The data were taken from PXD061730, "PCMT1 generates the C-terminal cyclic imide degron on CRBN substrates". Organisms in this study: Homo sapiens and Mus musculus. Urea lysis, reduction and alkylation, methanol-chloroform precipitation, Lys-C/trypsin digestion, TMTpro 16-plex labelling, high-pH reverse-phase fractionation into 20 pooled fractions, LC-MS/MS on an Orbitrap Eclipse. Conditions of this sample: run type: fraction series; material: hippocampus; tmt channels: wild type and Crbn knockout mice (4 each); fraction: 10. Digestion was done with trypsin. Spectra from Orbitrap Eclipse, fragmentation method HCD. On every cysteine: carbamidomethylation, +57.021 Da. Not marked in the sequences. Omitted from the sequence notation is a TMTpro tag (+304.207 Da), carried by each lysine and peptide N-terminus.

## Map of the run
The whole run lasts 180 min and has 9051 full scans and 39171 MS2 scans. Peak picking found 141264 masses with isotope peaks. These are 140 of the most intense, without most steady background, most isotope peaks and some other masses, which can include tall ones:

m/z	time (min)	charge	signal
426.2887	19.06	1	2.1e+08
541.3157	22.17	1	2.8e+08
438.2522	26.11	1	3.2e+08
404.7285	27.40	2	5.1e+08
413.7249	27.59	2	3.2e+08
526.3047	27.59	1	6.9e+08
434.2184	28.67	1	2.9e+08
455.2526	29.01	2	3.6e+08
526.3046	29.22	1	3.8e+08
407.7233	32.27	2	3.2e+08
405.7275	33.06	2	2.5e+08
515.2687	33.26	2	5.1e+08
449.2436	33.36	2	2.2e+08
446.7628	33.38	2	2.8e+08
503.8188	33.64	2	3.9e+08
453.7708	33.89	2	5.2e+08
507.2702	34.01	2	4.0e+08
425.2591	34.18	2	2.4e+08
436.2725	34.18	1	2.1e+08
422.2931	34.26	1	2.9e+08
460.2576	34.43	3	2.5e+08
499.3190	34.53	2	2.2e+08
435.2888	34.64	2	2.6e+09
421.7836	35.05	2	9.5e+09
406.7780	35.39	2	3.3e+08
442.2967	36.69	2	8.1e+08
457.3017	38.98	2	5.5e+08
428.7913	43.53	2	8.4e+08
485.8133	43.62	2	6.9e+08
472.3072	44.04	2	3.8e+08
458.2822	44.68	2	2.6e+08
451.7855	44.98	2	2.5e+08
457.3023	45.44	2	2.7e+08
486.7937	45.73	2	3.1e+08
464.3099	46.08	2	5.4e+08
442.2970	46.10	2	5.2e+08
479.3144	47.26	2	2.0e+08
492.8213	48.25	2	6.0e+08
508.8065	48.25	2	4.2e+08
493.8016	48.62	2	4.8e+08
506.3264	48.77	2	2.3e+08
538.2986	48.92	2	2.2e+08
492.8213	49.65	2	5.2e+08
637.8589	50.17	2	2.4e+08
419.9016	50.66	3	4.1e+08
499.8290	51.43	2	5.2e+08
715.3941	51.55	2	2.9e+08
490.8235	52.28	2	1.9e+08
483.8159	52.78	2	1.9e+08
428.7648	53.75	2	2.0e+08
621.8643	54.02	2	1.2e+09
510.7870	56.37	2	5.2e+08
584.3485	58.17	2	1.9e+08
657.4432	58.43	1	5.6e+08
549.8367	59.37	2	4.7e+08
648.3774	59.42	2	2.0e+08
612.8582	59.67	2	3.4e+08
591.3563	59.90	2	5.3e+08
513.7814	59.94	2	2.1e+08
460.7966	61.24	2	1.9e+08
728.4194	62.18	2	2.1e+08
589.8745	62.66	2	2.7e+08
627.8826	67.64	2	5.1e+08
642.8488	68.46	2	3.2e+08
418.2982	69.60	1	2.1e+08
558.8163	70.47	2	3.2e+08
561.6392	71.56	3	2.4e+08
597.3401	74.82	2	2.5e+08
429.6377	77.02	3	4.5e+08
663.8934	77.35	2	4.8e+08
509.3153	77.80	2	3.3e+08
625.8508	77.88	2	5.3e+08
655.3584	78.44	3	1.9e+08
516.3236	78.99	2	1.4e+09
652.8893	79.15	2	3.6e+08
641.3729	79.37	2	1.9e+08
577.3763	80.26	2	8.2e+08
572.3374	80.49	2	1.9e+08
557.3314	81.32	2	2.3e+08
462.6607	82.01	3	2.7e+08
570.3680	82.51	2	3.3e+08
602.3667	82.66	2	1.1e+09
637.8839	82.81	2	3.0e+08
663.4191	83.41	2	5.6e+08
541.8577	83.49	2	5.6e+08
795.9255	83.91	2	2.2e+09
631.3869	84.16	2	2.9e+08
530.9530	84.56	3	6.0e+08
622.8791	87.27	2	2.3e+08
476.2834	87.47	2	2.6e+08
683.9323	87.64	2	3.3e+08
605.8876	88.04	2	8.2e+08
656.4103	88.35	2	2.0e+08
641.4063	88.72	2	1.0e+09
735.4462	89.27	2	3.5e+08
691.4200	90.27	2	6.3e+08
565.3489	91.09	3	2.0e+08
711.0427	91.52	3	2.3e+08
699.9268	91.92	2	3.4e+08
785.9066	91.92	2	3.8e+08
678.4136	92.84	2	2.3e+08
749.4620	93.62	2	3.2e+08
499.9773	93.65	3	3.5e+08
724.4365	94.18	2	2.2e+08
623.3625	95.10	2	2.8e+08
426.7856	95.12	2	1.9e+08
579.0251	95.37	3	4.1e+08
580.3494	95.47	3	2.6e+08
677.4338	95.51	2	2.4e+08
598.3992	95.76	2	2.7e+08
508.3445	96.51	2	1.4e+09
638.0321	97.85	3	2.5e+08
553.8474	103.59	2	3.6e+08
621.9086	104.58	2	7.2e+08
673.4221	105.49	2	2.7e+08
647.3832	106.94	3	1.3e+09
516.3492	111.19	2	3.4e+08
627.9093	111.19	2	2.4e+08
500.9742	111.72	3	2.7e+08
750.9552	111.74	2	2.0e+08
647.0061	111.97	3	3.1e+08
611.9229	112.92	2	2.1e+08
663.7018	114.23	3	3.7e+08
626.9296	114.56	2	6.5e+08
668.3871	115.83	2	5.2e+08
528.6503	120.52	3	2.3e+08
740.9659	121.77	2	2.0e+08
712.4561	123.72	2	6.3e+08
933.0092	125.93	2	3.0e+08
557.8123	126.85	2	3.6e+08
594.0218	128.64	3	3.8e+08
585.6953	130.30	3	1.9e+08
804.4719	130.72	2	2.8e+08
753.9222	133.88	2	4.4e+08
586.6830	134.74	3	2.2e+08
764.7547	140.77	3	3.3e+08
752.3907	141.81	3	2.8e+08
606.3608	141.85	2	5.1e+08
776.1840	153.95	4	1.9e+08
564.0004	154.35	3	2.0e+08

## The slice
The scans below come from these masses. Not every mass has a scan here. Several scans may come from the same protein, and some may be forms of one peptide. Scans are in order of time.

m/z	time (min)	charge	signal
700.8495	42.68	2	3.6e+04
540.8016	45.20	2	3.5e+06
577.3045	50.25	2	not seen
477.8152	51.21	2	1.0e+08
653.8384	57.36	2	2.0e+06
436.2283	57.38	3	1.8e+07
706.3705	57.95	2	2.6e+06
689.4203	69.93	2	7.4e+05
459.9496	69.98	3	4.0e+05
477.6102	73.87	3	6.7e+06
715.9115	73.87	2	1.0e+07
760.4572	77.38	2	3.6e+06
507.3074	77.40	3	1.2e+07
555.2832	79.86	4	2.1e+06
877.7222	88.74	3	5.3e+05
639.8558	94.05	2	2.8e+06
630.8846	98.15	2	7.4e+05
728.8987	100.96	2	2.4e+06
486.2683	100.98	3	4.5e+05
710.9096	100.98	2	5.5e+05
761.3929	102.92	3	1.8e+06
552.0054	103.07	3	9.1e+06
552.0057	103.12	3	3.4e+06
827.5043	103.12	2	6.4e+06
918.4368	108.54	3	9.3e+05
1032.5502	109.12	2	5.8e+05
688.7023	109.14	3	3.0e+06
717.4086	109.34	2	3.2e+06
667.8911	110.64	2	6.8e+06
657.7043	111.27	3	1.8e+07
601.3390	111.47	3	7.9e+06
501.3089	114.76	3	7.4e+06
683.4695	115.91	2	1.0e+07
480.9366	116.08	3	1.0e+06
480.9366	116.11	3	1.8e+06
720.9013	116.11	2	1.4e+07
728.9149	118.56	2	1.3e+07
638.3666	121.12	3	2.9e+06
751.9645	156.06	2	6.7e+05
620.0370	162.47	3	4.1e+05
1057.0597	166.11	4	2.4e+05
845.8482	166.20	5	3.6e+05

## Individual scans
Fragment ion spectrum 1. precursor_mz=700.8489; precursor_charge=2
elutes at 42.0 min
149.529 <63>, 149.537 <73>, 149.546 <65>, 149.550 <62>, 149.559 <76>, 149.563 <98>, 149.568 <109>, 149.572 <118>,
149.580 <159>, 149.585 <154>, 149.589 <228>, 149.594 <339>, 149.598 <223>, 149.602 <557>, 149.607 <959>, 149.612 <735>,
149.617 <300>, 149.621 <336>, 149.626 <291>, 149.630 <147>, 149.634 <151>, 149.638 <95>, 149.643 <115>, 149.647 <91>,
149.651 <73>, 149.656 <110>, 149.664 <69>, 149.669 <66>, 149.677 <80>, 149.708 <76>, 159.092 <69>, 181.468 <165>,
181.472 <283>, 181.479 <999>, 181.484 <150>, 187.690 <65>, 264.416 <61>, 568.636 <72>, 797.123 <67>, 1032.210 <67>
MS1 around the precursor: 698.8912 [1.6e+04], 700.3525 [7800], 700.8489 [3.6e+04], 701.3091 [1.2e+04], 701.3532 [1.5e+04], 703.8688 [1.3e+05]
Annotation: nothing assigned
Shortlist: no confident match

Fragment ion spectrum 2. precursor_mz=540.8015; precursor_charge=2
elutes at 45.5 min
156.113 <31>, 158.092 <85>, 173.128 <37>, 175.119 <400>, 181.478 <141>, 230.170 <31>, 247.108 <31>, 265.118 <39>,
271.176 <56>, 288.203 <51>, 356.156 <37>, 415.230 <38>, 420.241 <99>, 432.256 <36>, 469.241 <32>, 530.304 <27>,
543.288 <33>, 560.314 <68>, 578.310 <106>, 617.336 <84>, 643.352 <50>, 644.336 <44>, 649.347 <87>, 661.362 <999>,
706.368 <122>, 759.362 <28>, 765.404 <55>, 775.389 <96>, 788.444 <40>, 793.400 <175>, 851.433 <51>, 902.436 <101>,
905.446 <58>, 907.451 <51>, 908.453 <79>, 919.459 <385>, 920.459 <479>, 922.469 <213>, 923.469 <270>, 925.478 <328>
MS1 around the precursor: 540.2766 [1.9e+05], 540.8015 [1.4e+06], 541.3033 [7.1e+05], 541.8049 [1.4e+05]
Annotation:
y1 175.119
y2 288.203
y4 432.256
y6 560.314
y7 661.362
b1 420.241
b3 578.310
b4 649.347
b5 706.368
b6 793.400
y1-NH3 158.092
y2-NH3 271.176
y4-NH3 415.230
y6-NH3 543.288
y7-H2O 643.352
y7-NH3 644.336
b6-H2O 775.389
a6 765.404
Shortlist:
  DTGAGSIR, 99%

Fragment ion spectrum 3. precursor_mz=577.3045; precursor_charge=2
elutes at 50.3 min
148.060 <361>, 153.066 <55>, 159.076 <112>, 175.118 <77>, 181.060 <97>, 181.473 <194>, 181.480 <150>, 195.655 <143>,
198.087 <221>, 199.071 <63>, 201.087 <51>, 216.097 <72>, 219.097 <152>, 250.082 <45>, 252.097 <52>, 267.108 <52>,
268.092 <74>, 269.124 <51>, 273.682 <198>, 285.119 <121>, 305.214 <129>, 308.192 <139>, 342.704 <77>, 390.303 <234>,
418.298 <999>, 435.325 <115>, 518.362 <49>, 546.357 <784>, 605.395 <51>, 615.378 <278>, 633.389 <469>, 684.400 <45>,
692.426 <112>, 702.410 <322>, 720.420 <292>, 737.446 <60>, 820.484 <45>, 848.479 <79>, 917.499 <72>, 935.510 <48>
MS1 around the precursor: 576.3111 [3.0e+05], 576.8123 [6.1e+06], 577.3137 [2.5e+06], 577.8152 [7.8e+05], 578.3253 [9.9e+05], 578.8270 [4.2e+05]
Annotation:
y1 148.060
y2 219.097
b1 418.298
b2 546.357
b3 633.389
b4 720.420
b5 848.479
b6 935.510
y2-H2O 201.087
b3-H2O 615.378
b4-H2O 702.410
b6-H2O 917.499
a1 390.303
a2 518.362
a3 605.395
a4 692.426
a5 820.484
int(SA) 159.076
int(QS-H2O) 198.087
int(QS) 216.097
whole tag 305.214
Shortlist:
  IQSSQSAE, 99%

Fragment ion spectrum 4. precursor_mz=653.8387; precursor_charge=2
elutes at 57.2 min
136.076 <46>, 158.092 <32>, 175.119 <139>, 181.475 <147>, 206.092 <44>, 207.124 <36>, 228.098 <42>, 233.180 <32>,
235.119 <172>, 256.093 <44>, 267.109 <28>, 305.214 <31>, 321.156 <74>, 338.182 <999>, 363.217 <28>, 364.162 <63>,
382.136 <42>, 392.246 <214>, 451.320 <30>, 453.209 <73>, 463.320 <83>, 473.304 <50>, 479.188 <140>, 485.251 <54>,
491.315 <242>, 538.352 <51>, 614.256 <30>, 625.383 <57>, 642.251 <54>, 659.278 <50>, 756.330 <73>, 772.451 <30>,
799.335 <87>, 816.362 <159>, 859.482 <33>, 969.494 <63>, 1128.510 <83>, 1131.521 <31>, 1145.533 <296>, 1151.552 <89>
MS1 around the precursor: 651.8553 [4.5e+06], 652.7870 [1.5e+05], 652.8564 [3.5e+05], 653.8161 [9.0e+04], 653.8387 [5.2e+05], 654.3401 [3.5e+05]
Annotation:
y1 175.119
y2 338.182
y3 453.209
y6 816.362
b1 392.246
b2 491.315
b4²⁺ 363.217
b6 969.494
b6²⁺ 485.251
y1-NH3 158.092
y2-NH3 321.156
y6-NH3 799.335
b2-H2O 473.304
a2 463.320
int(PH-CO) 207.124
int(PH) 235.119
int(HE) 267.109
int(PHE) 364.162
int(HED) 382.136
int(PHED) 479.188
int(PHEDY) 642.251
immonium Y 136.076
whole tag 305.214
Shortlist:
  SVPHEDYR, 99%

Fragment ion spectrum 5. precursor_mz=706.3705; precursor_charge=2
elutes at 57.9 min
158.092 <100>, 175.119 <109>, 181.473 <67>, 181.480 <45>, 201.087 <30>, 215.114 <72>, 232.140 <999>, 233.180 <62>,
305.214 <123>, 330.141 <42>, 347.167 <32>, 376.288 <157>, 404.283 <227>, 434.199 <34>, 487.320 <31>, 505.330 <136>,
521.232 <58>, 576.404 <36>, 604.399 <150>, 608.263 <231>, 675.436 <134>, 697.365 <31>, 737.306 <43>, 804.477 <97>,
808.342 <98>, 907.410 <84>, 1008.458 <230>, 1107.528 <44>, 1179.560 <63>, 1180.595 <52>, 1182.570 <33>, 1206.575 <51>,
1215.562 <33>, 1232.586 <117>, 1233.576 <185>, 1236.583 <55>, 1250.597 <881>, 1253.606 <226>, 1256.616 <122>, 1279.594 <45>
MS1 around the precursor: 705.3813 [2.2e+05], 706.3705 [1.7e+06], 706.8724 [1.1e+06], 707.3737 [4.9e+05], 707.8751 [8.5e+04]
Annotation:
y1 175.119
y2 232.140
y3 347.167
y4 434.199
y5 521.232
y6 608.263
y7 737.306
y8 808.342
y9 907.410
y10 1008.458
b1 404.283
b2 505.330
b3 604.399
b4 675.436
b5 804.477
b9 1180.595
y1-NH3 158.092
y2-NH3 215.114
y3-NH3 330.141
b2-H2O 487.320
a1 376.288
a3 576.404
p-H2O²⁺ 697.365
int(AE) 201.087
whole tag 305.214
Shortlist:
  VTVAESSSDGR, 99%

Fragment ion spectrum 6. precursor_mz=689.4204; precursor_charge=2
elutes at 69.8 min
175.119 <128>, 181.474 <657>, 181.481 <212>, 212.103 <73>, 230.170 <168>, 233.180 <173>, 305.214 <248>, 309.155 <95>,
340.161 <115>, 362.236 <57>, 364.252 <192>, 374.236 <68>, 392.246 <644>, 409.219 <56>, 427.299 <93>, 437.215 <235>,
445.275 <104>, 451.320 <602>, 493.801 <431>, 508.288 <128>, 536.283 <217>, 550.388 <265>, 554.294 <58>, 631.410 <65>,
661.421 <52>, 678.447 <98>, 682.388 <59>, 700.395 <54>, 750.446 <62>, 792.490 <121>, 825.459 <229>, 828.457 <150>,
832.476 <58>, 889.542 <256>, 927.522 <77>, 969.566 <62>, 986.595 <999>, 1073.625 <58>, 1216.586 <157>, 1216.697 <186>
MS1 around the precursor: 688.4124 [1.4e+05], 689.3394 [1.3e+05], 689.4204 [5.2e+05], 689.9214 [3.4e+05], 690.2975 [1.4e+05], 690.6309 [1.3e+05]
Annotation:
y1 451.320
y2 550.388
y3 678.447
y4 792.490
y5 889.542
y5²⁺ 445.275
y6 986.595
y6²⁺ 493.801
b1 392.246
b4 700.395
b5 828.457
b6 927.522
y3-NH3 661.421
y6-NH3 969.566
b4-H2O 682.388
a1 364.252
int(PN) 212.103
int(PPN) 309.155
int(PNQ) 340.161
int(PPNQ) 437.215
int(PPNQV) 536.283
whole tag 305.214
Shortlist:
  SPPNQVK, 99%

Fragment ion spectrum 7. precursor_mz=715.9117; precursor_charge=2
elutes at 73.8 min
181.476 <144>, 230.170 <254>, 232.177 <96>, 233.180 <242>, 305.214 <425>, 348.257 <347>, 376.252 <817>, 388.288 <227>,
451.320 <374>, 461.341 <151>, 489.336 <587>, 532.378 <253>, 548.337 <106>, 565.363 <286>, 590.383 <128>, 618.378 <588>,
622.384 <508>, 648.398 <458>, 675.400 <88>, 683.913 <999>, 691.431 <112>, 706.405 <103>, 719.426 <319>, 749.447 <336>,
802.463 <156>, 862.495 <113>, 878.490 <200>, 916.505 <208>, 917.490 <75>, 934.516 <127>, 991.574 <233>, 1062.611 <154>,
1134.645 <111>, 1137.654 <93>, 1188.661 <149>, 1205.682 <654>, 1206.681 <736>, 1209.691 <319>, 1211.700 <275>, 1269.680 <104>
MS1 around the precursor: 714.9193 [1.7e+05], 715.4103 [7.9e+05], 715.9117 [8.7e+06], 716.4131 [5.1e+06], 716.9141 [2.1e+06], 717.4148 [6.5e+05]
Annotation:
y1 451.320
y2 565.363
b1 376.252
b2 489.336
b3 618.378
b4 719.426
y2-NH3 548.337
y3-CH4SO 648.398
y4-CH4SO 749.447
y5-CH4SO 878.490
y6-CH4SO 991.574
b5-CH4SO 802.463
b6-CH4SO 916.505
a1 348.257
a2 461.341
a3 590.383
a4 691.431
p-CH4SO²⁺ 683.913
whole tag 305.214
Shortlist:
  ALETM[+15.9949]NK, 99%

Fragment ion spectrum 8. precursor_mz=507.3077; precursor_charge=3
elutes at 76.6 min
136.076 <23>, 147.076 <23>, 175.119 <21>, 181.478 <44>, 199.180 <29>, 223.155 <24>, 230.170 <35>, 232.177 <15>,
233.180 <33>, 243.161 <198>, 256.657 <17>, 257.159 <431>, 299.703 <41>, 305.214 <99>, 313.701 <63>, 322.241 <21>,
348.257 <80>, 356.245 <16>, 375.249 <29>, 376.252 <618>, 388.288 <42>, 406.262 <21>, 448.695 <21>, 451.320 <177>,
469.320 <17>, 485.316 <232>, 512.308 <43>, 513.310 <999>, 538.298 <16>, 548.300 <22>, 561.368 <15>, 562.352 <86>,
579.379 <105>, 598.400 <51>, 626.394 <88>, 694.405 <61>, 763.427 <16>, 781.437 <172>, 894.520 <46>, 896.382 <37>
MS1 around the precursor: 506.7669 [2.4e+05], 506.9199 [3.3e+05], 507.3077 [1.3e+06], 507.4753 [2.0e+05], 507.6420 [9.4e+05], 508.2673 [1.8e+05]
Annotation:
y1 451.320
y2 579.379
y3 694.405
y4 781.437
y5 894.520
b1 376.252
b2 513.310
b2²⁺ 257.159
b3 626.394
b3²⁺ 313.701
y2-H2O 561.368
y2-NH3 562.352
y4-H2O 763.427
a1 348.257
a2 485.316
a3 598.400
whole tag 305.214
Shortlist:
  AHIISDQK, 99%

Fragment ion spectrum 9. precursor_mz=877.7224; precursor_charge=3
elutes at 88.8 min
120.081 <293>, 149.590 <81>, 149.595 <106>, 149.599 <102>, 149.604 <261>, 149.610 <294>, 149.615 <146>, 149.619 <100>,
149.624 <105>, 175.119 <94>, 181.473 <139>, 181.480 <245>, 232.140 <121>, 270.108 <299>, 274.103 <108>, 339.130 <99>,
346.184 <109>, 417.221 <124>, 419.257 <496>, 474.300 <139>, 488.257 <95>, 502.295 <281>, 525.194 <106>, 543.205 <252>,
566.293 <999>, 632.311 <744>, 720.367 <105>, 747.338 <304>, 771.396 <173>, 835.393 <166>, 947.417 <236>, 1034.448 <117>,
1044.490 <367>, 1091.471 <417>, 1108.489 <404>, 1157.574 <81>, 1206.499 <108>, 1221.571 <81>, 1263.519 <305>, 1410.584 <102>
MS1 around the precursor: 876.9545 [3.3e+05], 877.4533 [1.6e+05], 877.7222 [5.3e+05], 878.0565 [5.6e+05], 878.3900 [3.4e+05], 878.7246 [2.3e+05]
Annotation:
y1 175.119
y2 232.140
y3 346.184
y4 417.221
y5 488.257
y7 632.311
y8 747.338
y10 947.417
y11 1034.448
y12 1091.471
y13 1206.499
y14 1263.519
y15 1410.584
b1 419.257
b2 566.293
b4 720.367
b5 835.393
b8 1108.489
b9 1221.571
b2-CH4SO 502.295
b5-CH4SO 771.396
b8-CH4SO 1044.490
b9-CH4SO 1157.574
int(PGD) 270.108
int(DSA) 274.103
int(PGDSAD) 543.205
immonium F 120.081
Shortlist:
  NM[+15.9949]PGDSADLFGDGSAEDGSAANGR, 99%

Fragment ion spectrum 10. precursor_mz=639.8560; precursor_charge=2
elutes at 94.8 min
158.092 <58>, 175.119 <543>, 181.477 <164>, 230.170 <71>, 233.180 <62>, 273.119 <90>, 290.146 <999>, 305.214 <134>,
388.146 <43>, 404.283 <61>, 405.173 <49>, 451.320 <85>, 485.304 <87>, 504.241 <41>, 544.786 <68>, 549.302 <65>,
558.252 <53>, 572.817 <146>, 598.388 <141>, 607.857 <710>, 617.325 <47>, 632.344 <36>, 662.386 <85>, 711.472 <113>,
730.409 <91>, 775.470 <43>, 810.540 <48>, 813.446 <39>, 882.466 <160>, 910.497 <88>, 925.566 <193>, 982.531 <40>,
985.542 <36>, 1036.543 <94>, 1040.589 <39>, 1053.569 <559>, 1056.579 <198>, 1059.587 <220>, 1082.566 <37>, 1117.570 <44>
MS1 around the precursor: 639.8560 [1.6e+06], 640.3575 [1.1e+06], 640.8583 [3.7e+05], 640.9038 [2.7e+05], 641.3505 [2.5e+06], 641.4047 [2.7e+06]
Annotation:
y1 175.119
y2 290.146
y3 405.173
y4 504.241
y5 617.325
y6 730.409
b2 549.302
b3 662.386
b4 775.470
y1-NH3 158.092
y2-NH3 273.119
y3-NH3 388.146
y7-CH4SO 813.446
b2-CH4SO 485.304
b3-CH4SO 598.388
b4-CH4SO 711.472
b5-CH4SO 810.540
b6-CH4SO 925.566
b7-CH4SO 1040.589
p-CH4SO²⁺ 607.857
whole tag 305.214
Shortlist:
  PM[+15.9949]LLVDDR, 90%
  P[+15.9949]MLLVDDR, 5%

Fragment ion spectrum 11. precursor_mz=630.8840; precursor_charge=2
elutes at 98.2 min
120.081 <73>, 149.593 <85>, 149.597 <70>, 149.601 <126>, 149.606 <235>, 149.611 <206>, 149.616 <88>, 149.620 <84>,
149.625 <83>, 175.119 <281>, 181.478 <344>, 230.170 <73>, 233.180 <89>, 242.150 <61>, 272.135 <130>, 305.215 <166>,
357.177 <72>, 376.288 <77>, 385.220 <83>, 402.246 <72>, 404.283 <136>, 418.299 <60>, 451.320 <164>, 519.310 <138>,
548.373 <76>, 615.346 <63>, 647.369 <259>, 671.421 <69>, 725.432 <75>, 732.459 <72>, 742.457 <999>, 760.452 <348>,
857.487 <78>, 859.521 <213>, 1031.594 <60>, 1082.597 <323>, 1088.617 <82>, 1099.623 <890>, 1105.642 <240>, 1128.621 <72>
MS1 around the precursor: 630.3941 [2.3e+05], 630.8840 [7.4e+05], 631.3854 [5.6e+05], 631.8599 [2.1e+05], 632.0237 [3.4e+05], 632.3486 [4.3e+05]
Annotation:
y1 175.119
y3 402.246
y6 671.421
y7 742.457
y8 857.487
b1 404.283
b2 519.310
b4 647.369
b5 760.452
b6 859.521
y2-NH3 272.135
y3-NH3 385.220
y7-NH3 725.432
a1 376.288
a5 732.459
int(AGL) 242.150
int(DAGL) 357.177
whole tag 305.215
Shortlist:
  VDAGLVLNR, 99%

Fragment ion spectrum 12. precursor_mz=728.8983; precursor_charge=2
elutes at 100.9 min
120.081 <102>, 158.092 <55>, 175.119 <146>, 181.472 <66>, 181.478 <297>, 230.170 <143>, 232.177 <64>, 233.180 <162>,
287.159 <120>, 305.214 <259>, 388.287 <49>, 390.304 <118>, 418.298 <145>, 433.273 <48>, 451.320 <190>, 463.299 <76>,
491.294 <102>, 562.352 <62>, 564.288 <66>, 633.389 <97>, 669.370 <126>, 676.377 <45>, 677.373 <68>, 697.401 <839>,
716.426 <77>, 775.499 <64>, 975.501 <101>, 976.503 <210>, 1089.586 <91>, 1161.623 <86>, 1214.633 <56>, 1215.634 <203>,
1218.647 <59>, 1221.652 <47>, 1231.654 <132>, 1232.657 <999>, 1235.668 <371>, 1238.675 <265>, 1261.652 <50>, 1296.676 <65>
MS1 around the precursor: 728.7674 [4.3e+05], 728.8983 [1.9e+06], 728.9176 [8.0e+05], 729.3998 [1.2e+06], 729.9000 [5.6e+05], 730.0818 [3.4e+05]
Annotation:
y1 175.119
y6 564.288
y7 677.373
b1 418.298
b3 562.352
b4 633.389
y1-NH3 158.092
y11-CH4SO 975.501
b5-CH4SO 716.426
a1 390.304
immonium F 120.081
whole tag 305.214
Shortlist:
  LGSAM[+15.9949]IGGFAGR, 90%

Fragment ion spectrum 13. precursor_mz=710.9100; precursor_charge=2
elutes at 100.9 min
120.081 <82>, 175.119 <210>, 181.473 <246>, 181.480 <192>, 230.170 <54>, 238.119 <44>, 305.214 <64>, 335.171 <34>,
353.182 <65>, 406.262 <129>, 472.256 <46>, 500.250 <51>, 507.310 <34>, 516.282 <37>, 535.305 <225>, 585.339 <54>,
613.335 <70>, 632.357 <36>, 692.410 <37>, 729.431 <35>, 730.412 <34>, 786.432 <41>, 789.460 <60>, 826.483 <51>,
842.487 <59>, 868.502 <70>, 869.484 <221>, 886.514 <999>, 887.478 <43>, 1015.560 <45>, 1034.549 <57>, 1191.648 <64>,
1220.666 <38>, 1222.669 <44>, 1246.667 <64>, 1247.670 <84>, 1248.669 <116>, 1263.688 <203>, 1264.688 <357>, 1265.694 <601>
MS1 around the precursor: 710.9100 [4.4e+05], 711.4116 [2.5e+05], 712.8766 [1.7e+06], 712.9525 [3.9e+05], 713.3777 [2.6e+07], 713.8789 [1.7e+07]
Annotation:
y1 175.119
y6 692.410
y7 789.460
y8 886.514
y9 1015.560
b1 406.262
b2 535.305
b3 632.357
b5 786.432
b6 887.478
b7 1034.549
y8-H2O 868.502
a2 507.310
int(PPGT) 353.182
int(PPGTF) 500.250
int(PGTFL) 516.282
int(PPGTFL) 613.335
immonium F 120.081
whole tag 305.214
Shortlist:
  TEPPGTFLVR, 99%

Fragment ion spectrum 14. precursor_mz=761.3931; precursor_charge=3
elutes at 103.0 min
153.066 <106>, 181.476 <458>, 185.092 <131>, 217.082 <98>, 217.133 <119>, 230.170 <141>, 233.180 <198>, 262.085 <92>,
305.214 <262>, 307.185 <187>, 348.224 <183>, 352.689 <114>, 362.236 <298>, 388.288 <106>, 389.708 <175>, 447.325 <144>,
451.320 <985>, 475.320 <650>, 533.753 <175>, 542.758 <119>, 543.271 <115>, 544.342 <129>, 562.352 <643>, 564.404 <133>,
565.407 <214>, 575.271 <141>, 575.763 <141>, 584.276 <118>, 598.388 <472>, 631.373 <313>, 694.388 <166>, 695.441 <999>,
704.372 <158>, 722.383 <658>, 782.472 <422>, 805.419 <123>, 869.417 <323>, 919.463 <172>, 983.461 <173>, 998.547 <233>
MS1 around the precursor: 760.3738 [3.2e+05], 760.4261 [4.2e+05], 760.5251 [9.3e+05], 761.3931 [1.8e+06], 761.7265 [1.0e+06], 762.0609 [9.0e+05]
Annotation:
y1 451.320
y2 598.388
y3 695.441
y3²⁺ 348.224
y4 782.472
y6 998.547
b1 362.236
b2 475.320
b3 562.352
b4 722.383
b5 869.417
b6 983.461
b3-H2O 544.342
b4-H2O 704.372
b5-CH4SO 805.419
b6-CH4SO 919.463
a2 447.325
a4 694.388
int(SP) 185.092
int(SE) 217.082
int(M[+15.9949]N) 262.085
whole tag 305.214
Shortlist:
  GISCM[+15.9949]NTTVSESPFK, 99%

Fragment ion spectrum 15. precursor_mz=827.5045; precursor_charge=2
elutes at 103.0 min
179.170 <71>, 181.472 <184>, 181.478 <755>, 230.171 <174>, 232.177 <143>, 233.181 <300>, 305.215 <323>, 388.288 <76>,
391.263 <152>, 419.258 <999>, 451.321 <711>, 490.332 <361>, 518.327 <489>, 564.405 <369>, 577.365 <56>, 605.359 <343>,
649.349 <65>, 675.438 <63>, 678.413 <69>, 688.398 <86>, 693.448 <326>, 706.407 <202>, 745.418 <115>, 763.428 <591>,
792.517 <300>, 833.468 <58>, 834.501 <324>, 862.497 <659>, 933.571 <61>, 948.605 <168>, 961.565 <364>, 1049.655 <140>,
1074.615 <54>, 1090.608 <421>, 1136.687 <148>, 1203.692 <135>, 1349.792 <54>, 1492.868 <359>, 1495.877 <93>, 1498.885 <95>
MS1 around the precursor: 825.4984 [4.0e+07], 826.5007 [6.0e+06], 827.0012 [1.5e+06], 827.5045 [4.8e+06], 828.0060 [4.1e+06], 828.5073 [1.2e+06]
Annotation:
y1 451.321
y2 564.405
y3 693.448
y4 792.517
y6 948.605
y7 1049.655
y8 1136.687
b1 419.258
b2 518.327
b3 605.359
b4 706.407
b5 763.428
b6 862.497
b7 961.565
b8 1090.608
b9 1203.692
y3-H2O 675.438
b4-H2O 688.398
b5-H2O 745.418
a1 391.263
a2 490.332
a3 577.365
a4 678.413
a6 834.501
a7 933.571
whole tag 305.215
Shortlist:
  NVSTGVVELK, 99%

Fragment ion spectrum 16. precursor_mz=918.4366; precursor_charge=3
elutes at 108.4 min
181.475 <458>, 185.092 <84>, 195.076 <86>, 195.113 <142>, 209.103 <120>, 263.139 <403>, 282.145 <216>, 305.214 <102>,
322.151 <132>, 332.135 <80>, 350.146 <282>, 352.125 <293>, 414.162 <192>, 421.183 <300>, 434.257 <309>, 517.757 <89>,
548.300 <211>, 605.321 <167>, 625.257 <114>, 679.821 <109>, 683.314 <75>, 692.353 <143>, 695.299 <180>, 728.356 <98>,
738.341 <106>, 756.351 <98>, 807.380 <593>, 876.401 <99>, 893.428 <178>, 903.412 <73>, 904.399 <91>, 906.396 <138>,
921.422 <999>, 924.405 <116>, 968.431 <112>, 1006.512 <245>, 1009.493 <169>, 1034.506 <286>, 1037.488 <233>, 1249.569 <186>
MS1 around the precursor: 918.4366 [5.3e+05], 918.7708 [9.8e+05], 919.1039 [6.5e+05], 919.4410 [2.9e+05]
Annotation:
y2 263.139
y6 683.314
b1 434.257
b2 548.300
b3 605.321
b4 692.353
b5 807.380
b6 921.422
b7 1034.506
b6-H2O 903.412
b6-NH3 904.399
a6 893.428
a7 1006.512
int(PS) 185.092
int(PP) 195.113
int(HA) 209.103
int(PPS) 282.145
int(PDH) 350.146
int(PGSGD) 414.162
int(PDHA) 421.183
whole tag 305.214
Shortlist:
  ENGSDNLPPSPGSGDQTLPDHAPF, 90%

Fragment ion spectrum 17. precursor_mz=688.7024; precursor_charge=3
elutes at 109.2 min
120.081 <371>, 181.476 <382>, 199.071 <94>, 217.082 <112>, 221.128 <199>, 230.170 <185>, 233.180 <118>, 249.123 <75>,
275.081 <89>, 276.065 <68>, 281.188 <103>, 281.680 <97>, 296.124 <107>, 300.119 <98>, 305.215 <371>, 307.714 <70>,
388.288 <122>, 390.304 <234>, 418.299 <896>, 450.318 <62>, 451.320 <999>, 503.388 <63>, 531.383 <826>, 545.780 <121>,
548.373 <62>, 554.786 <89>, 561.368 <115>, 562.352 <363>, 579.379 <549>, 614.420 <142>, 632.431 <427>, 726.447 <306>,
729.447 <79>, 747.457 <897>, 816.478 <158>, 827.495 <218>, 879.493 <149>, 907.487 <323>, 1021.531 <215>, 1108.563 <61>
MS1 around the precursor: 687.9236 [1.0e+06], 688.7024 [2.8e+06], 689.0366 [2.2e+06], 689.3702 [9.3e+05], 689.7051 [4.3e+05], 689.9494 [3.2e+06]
Annotation:
y1 451.320
y2 579.379
y3 726.447
y4 827.495
b1 418.299
b2 531.383
b3 632.431
b4 747.457
b5 907.487
b6 1021.531
b7 1108.563
y2-H2O 561.368
y2-NH3 562.352
y2-NH3²⁺ 281.680
b3-H2O 614.420
b4-H2O 729.447
a1 390.304
a2 503.388
a5 879.493
int(TD-H2O) 199.071
int(TD) 217.082
int(TF-CO) 221.128
int(TF) 249.123
int(CN) 275.081
int(DC) 276.065
immonium F 120.081
whole tag 305.215
Shortlist:
  LLTDCNSETFQK, 99%

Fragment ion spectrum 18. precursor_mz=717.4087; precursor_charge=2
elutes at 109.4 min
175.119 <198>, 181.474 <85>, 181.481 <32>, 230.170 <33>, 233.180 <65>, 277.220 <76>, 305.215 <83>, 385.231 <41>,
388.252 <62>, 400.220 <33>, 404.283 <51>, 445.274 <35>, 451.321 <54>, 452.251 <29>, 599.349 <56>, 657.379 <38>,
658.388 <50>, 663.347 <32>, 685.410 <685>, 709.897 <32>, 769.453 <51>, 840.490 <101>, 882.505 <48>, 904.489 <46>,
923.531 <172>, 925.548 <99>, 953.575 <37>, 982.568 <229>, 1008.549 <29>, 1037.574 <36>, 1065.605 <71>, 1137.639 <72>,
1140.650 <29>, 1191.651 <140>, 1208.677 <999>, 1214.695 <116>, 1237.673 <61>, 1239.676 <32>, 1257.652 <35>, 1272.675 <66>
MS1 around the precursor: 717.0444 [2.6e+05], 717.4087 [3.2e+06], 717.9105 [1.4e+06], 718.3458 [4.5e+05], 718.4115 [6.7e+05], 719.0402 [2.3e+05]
Annotation:
y1 175.119
y6 658.388
y9 925.548
y10 982.568
b1 452.251
b4 663.347
b7 904.489
y3-NH3 400.220
b2-CH4SO 445.274
b4-CH4SO 599.349
b6-CH4SO 769.453
b7-CH4SO 840.490
b8-CH4SO 953.575
p-CH4SO²⁺ 685.410
whole tag 305.215
Shortlist:
  M[+15.9949]GPGIGAILER, 99%

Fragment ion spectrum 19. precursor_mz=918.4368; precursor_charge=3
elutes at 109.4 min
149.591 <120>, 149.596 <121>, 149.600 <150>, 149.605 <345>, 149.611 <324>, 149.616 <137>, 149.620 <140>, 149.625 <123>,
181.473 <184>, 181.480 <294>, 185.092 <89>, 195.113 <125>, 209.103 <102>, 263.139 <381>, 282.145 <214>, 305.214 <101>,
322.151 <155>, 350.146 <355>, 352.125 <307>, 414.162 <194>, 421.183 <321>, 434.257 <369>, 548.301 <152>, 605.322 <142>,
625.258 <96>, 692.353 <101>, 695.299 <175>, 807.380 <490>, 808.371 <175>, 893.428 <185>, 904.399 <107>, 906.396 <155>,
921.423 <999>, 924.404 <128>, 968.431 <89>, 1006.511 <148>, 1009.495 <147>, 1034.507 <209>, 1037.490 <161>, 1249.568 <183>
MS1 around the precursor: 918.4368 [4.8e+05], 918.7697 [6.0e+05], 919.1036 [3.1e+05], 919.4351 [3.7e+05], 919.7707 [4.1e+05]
Same precursor as scan 16. The peaks in common include scan 16's b1, b2, b3, b4, b5, b6, b7 and y2.
Annotation:
y2 263.139
b1 434.257
b2 548.301
b3 605.322
b4 692.353
b5 807.380
b6 921.423
b7 1034.507
b6-NH3 904.399
a6 893.428
a7 1006.511
int(PPS) 282.145
int(PDH) 350.146
int(PGSGD) 414.162
int(PDHA) 421.183
whole tag 305.214
Shortlist:
  ENGSDNLPPSPGSGDQTLPDHAPF, 90%

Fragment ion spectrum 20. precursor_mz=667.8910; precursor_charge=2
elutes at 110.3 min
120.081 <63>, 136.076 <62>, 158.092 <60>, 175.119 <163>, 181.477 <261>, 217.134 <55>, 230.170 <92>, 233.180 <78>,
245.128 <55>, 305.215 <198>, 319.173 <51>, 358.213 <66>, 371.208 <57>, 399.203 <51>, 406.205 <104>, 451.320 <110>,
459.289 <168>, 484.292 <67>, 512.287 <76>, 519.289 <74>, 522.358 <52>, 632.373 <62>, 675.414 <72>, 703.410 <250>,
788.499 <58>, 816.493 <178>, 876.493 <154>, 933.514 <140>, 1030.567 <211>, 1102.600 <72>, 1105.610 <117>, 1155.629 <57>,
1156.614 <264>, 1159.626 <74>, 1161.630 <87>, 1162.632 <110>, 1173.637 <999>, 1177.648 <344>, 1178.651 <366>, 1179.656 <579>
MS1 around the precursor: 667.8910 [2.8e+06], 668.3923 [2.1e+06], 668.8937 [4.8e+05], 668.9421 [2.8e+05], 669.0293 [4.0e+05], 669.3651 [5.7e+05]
Annotation:
y1 175.119
y3 319.173
y4 406.205
y5 519.289
y6 632.373
y8 876.493
y9 933.514
b2 459.289
b4 703.410
b5 816.493
y1-NH3 158.092
y2-NH3 245.128
a4 675.414
a5 788.499
int(PFL) 358.213
immonium F 120.081
whole tag 305.215
Shortlist:
  PGPFLLSGSR, 99%

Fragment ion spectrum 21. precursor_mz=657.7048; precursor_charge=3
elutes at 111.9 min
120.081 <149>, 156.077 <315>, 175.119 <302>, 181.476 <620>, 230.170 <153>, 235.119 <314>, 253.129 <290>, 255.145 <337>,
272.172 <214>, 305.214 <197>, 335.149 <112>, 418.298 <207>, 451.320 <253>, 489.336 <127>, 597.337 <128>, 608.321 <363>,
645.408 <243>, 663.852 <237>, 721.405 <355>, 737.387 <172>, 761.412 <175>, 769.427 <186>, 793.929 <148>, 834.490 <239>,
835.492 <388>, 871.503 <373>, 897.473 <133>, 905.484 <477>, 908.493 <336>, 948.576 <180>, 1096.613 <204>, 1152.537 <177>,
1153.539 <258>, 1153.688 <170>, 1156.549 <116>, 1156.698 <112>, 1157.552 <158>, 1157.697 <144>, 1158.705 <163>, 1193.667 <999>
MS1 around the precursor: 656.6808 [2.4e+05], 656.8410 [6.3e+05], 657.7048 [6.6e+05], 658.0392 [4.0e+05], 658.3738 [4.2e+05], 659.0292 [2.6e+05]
Annotation:
y1 175.119
y2 272.172
y5 645.408
y7 871.503
y9 1096.613
y10 1193.667
y10²⁺ 597.337
y13²⁺ 769.427
b9²⁺ 663.852
b10²⁺ 737.387
b11²⁺ 793.929
y2-NH3 255.145
b4-NH3 761.412
immonium F 120.081
whole tag 305.214
Shortlist:
  ESTRPPQPEFLLPR, 99%

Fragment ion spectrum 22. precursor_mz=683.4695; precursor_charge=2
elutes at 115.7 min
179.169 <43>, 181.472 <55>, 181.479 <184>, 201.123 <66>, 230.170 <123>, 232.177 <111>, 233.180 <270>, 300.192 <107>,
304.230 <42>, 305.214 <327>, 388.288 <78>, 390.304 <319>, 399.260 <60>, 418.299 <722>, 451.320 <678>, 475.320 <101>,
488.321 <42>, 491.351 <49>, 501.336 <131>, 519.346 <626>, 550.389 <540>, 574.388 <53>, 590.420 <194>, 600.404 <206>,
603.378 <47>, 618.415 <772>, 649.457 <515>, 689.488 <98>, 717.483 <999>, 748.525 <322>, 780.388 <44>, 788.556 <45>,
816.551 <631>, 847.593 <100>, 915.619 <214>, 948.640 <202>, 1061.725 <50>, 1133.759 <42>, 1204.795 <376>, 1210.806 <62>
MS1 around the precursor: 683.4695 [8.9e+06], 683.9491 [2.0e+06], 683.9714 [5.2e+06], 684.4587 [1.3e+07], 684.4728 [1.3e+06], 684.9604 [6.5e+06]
Annotation:
y1 451.320
y2 550.389
y3 649.457
y4 748.525
y5 847.593
y6 948.640
b1 418.299
b2 519.346
b3 618.415
b4 717.483
b5 816.551
b6 915.619
b2-H2O 501.336
b3-H2O 600.404
a1 390.304
a2 491.351
a3 590.420
a4 689.488
a5 788.556
int(TV) 201.123
int(TVV) 300.192
int(TVVV) 399.260
whole tag 305.214
Shortlist:
  LTVVVVK, 99%

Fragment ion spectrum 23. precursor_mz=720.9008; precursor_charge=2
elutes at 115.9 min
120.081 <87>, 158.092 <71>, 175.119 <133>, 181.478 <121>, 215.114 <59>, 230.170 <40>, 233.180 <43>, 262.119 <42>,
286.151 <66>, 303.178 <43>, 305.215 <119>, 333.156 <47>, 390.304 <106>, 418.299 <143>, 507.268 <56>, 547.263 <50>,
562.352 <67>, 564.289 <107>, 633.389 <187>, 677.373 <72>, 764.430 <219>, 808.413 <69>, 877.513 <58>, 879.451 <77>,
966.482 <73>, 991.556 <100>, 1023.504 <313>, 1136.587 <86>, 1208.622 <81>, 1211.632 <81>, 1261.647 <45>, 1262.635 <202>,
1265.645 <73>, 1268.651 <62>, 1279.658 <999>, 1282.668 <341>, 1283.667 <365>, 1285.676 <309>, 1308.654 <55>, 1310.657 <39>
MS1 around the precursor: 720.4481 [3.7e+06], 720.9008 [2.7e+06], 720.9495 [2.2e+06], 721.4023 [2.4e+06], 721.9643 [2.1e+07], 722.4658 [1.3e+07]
Compared with scan 12, this peptide measures about 15.99 Da lighter. Shared peaks include scan 12's b1, b3, b4, y1, y6 and y7.
Annotation:
y1 175.119
y3 303.178
y5 507.268
y6 564.289
y7 677.373
y8 808.413
y9 879.451
y10 966.482
y11 1023.504
b1 418.299
b3 562.352
b4 633.389
b5 764.430
b6 877.513
b8 991.556
y1-NH3 158.092
y2-NH3 215.114
y3-NH3 286.151
y6-NH3 547.263
a1 390.304
int(GGF) 262.119
int(GGFA) 333.156
immonium F 120.081
whole tag 305.215
Shortlist:
  LGSAMIGGFAGR, 99%

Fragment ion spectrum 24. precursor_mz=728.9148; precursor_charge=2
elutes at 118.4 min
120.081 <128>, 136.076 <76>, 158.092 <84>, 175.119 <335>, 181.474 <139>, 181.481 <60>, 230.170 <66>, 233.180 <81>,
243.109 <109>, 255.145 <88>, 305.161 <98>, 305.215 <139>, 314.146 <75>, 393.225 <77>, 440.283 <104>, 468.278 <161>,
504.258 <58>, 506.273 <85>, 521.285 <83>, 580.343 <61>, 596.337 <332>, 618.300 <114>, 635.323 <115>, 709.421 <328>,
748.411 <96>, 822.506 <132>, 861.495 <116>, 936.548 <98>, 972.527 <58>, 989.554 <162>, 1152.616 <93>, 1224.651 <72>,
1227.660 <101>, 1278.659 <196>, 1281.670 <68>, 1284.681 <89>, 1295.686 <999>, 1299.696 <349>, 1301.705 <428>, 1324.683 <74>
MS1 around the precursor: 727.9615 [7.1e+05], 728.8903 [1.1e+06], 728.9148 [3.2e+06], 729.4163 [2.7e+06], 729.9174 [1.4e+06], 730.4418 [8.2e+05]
Annotation:
y1 175.119
y3 393.225
y4 521.285
y5 635.323
y6 748.411
y7 861.495
y8 989.554
b1 468.278
b2 596.337
b3 709.421
b4 822.506
b5 936.548
y1-NH3 158.092
y2-NH3 305.161
y4-NH3 504.258
y5-NH3 618.300
y8-NH3 972.527
a1 440.283
int(NQ) 243.109
int(NQA) 314.146
immonium F 120.081
immonium Y 136.076
whole tag 305.215
Shortlist:
  YQLLNQAFR, 50%
  YQILNQAFR, 50%

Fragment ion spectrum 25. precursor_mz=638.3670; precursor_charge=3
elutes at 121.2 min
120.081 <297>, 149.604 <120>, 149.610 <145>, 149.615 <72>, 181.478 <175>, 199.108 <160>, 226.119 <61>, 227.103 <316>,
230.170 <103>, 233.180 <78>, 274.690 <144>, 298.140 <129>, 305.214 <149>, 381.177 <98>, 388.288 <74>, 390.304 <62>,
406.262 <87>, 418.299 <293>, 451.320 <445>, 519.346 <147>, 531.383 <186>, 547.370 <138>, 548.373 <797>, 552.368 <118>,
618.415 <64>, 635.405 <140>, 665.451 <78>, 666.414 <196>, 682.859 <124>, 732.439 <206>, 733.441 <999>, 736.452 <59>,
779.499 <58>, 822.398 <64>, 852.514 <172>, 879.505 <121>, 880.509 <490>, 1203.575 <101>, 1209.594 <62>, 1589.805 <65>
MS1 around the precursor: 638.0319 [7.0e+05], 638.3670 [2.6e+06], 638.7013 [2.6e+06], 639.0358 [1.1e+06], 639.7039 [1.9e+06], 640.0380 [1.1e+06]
Annotation:
y1 451.320
y2 548.373
y2²⁺ 274.690
y3 635.405
y4 736.452
b1 418.299
b2 531.383
b3 618.415
b4 733.441
b5 880.509
y10-H2O²⁺ 682.859
a1 390.304
a5 852.514
int(PE-CO) 199.108
int(PE) 227.103
int(PEA) 298.140
immonium F 120.081
whole tag 305.214
Shortlist:
  LISDFPEATSPK, 99%

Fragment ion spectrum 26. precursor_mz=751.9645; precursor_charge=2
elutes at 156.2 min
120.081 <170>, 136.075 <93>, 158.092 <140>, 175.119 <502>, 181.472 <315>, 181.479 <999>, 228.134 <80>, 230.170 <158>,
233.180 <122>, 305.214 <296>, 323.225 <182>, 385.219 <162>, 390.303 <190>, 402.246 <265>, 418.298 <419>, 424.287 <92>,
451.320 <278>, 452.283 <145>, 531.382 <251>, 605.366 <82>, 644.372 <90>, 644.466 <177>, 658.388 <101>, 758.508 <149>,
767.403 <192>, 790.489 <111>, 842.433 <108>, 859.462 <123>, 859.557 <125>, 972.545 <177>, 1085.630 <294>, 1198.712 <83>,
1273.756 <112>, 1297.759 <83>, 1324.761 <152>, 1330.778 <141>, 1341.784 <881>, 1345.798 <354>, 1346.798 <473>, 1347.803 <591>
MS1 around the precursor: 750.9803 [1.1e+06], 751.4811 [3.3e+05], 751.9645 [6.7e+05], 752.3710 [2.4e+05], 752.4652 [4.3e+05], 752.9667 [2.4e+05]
Annotation:
y1 175.119
y3 402.246
y5 644.372
y7 859.462
y8 972.545
y9 1085.630
b1 418.298
b2 531.382
b3 644.466
b4 758.508
b5 859.557
y1-NH3 158.092
y3-NH3 385.219
y7-NH3 842.433
a1 390.303
whole tag 305.214
Shortlist:
  LLLNTLENLR, 99%

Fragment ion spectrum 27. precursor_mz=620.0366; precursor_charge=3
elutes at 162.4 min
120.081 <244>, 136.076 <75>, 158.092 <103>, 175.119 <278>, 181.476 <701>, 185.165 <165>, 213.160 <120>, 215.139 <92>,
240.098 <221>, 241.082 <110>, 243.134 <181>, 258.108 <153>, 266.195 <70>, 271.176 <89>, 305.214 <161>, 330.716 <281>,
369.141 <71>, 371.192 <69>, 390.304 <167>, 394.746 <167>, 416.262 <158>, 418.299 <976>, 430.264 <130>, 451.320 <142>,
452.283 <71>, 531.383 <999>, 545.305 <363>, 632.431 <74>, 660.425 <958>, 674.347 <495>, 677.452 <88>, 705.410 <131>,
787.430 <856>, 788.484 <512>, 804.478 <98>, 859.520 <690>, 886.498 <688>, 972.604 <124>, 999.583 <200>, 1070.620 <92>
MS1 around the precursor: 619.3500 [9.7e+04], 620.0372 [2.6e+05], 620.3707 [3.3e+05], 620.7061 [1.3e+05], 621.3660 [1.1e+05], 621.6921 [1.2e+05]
Annotation:
y1 175.119
y3 416.262
y4 545.305
y5 674.347
y6 787.430
y7 886.498
y8 999.583
y9 1070.620
b1 418.299
b2 531.383
b3 660.425
b4 788.484
b5 859.520
b6 972.604
y1-NH3 158.092
y2-NH3 271.176
a1 390.304
a3 632.431
int(LV-CO) 185.165
int(LV) 213.160
int(LE-CO) 215.139
int(EQ-H2O) 240.098
int(LE) 243.134
int(EQ) 258.108
int(LEQ) 371.192
whole tag 305.214
Shortlist:
  LLEQALVIEEQLR, 99%

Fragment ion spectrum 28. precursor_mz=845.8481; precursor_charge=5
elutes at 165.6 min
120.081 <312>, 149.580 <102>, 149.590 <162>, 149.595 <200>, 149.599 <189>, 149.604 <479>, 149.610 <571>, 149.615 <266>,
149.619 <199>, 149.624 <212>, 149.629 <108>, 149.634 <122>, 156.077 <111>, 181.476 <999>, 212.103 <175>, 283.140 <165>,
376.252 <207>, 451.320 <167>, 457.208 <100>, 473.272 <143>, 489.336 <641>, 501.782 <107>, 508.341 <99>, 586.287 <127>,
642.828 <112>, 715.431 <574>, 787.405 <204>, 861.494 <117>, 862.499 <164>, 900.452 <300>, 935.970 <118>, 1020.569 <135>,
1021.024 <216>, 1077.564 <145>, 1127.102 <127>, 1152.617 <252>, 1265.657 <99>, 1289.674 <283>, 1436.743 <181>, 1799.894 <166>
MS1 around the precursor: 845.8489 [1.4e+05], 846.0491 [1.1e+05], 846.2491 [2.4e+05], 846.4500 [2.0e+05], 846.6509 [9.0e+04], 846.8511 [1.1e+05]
Annotation:
y7 861.494
y9 1152.617
y10 1289.674
y11 1436.743
y12²⁺ 787.405
y14 1799.894
y14²⁺ 900.452
y15²⁺ 935.970
y17²⁺ 1021.024
y18²⁺ 1077.564
y19²⁺ 1127.102
b1 376.252
b2 489.336
b4 715.431
b5 862.499
b7 1020.569
int(PN) 212.103
int(PNA) 283.140
immonium F 120.081
Shortlist:
  ALPEFTGVQTQDPNAVVIGLAPEHFHYQLLNQAFR, 90%

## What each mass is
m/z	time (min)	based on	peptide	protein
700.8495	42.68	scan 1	unlabelled	-
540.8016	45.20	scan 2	DTGAGSIR	Atp5if1
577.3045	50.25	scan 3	IQSSQSAE	Rrp1
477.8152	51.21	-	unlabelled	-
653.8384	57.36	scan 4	SVPHEDYR	Myef2
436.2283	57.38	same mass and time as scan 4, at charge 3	SVPHEDYR	Myef2
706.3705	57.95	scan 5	VTVAESSSDGR	Syt12
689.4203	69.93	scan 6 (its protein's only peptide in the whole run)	SPPNQVK	Akr1b8 (or a close relative) (rests on one peptide)
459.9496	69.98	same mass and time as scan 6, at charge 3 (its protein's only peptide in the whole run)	SPPNQVK	Akr1b8 (or a close relative) (rests on one peptide)
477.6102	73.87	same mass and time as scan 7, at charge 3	ALETM[+15.9949]NK	Myef2
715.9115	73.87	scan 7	ALETM[+15.9949]NK	Myef2
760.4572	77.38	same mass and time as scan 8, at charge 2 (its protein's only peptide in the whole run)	AHIISDQK	Cul4b (rests on one peptide)
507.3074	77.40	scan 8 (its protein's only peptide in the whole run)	AHIISDQK	Cul4b (rests on one peptide)
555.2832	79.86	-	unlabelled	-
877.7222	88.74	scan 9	NM[+15.9949]PGDSADLFGDGSAEDGSAANGR	Atcay
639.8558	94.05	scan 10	PM[+15.9949]LLVDDR (site uncertain)	Hdhd2
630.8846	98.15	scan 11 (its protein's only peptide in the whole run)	VDAGLVLNR	Serhl (rests on one peptide)
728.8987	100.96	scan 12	LGSAM[+15.9949]IGGFAGR	Myef2
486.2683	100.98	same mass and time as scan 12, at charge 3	LGSAM[+15.9949]IGGFAGR	Myef2
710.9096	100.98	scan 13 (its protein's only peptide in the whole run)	TEPPGTFLVR	Rin1 (rests on one peptide)
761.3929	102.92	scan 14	GISCM[+15.9949]NTTVSESPFK	Ppa1
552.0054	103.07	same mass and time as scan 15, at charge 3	NVSTGVVELK	Syt12
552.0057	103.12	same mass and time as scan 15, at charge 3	NVSTGVVELK	Syt12
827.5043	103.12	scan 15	NVSTGVVELK	Syt12
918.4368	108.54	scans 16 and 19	ENGSDNLPPSPGSGDQTLPDHAPF	Tpd52l2
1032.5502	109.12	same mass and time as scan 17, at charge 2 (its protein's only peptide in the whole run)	LLTDCNSETFQK	Vps53 (rests on one peptide)
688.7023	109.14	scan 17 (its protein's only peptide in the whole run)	LLTDCNSETFQK	Vps53 (rests on one peptide)
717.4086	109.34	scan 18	M[+15.9949]GPGIGAILER	Myef2
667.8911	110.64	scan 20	PGPFLLSGSR	Pafah1b1
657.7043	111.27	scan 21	ESTRPPQPEFLLPR	Atcay
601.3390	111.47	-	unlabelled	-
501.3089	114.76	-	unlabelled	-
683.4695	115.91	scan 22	LTVVVVK	Syt12
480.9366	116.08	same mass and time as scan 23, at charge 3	LGSAMIGGFAGR	Myef2
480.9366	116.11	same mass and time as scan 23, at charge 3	LGSAMIGGFAGR	Myef2
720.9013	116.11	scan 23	LGSAMIGGFAGR	Myef2
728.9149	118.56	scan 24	YQLLNQAFR (I or L uncertain)	Hdhd2
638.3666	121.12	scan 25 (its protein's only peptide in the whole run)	LISDFPEATSPK	Kng1 (rests on one peptide)
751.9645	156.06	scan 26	LLLNTLENLR	Ipo7
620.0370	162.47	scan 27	LLEQALVIEEQLR	Chd4 (or a close relative)
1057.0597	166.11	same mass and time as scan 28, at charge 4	ALPEFTGVQTQDPNAVVIGLAPEHFHYQLLNQAFR	Hdhd2
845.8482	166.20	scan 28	ALPEFTGVQTQDPNAVVIGLAPEHFHYQLLNQAFR	Hdhd2

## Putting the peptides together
- Scans 4, 7, 12, 18 and 23: 4 peptides of Myelin expression factor 2 (Myef2, Q8C854). These scans cover residues 148-154, 302-309, 426-437 and 478-488 of its 591 residues.
- Scans 5, 15 and 22: 3 peptides of Synaptotagmin-12 (Syt12, Q920N7). These scans cover residues 248-257, 300-306 and 370-380 of its 421 residues.
- Scans 9 and 21: 2 peptides of Caytaxin (Atcay, Q8BHE3). These scans cover residues 129-152 and 333-346 of its 372 residues.
- Scans 10, 24 and 28: 3 peptides of Haloacid dehalogenase-like hydrolase domain-containing protein 2 (Hdhd2, Q3UGR5). These scans cover residues 90-132 of its 259 residues.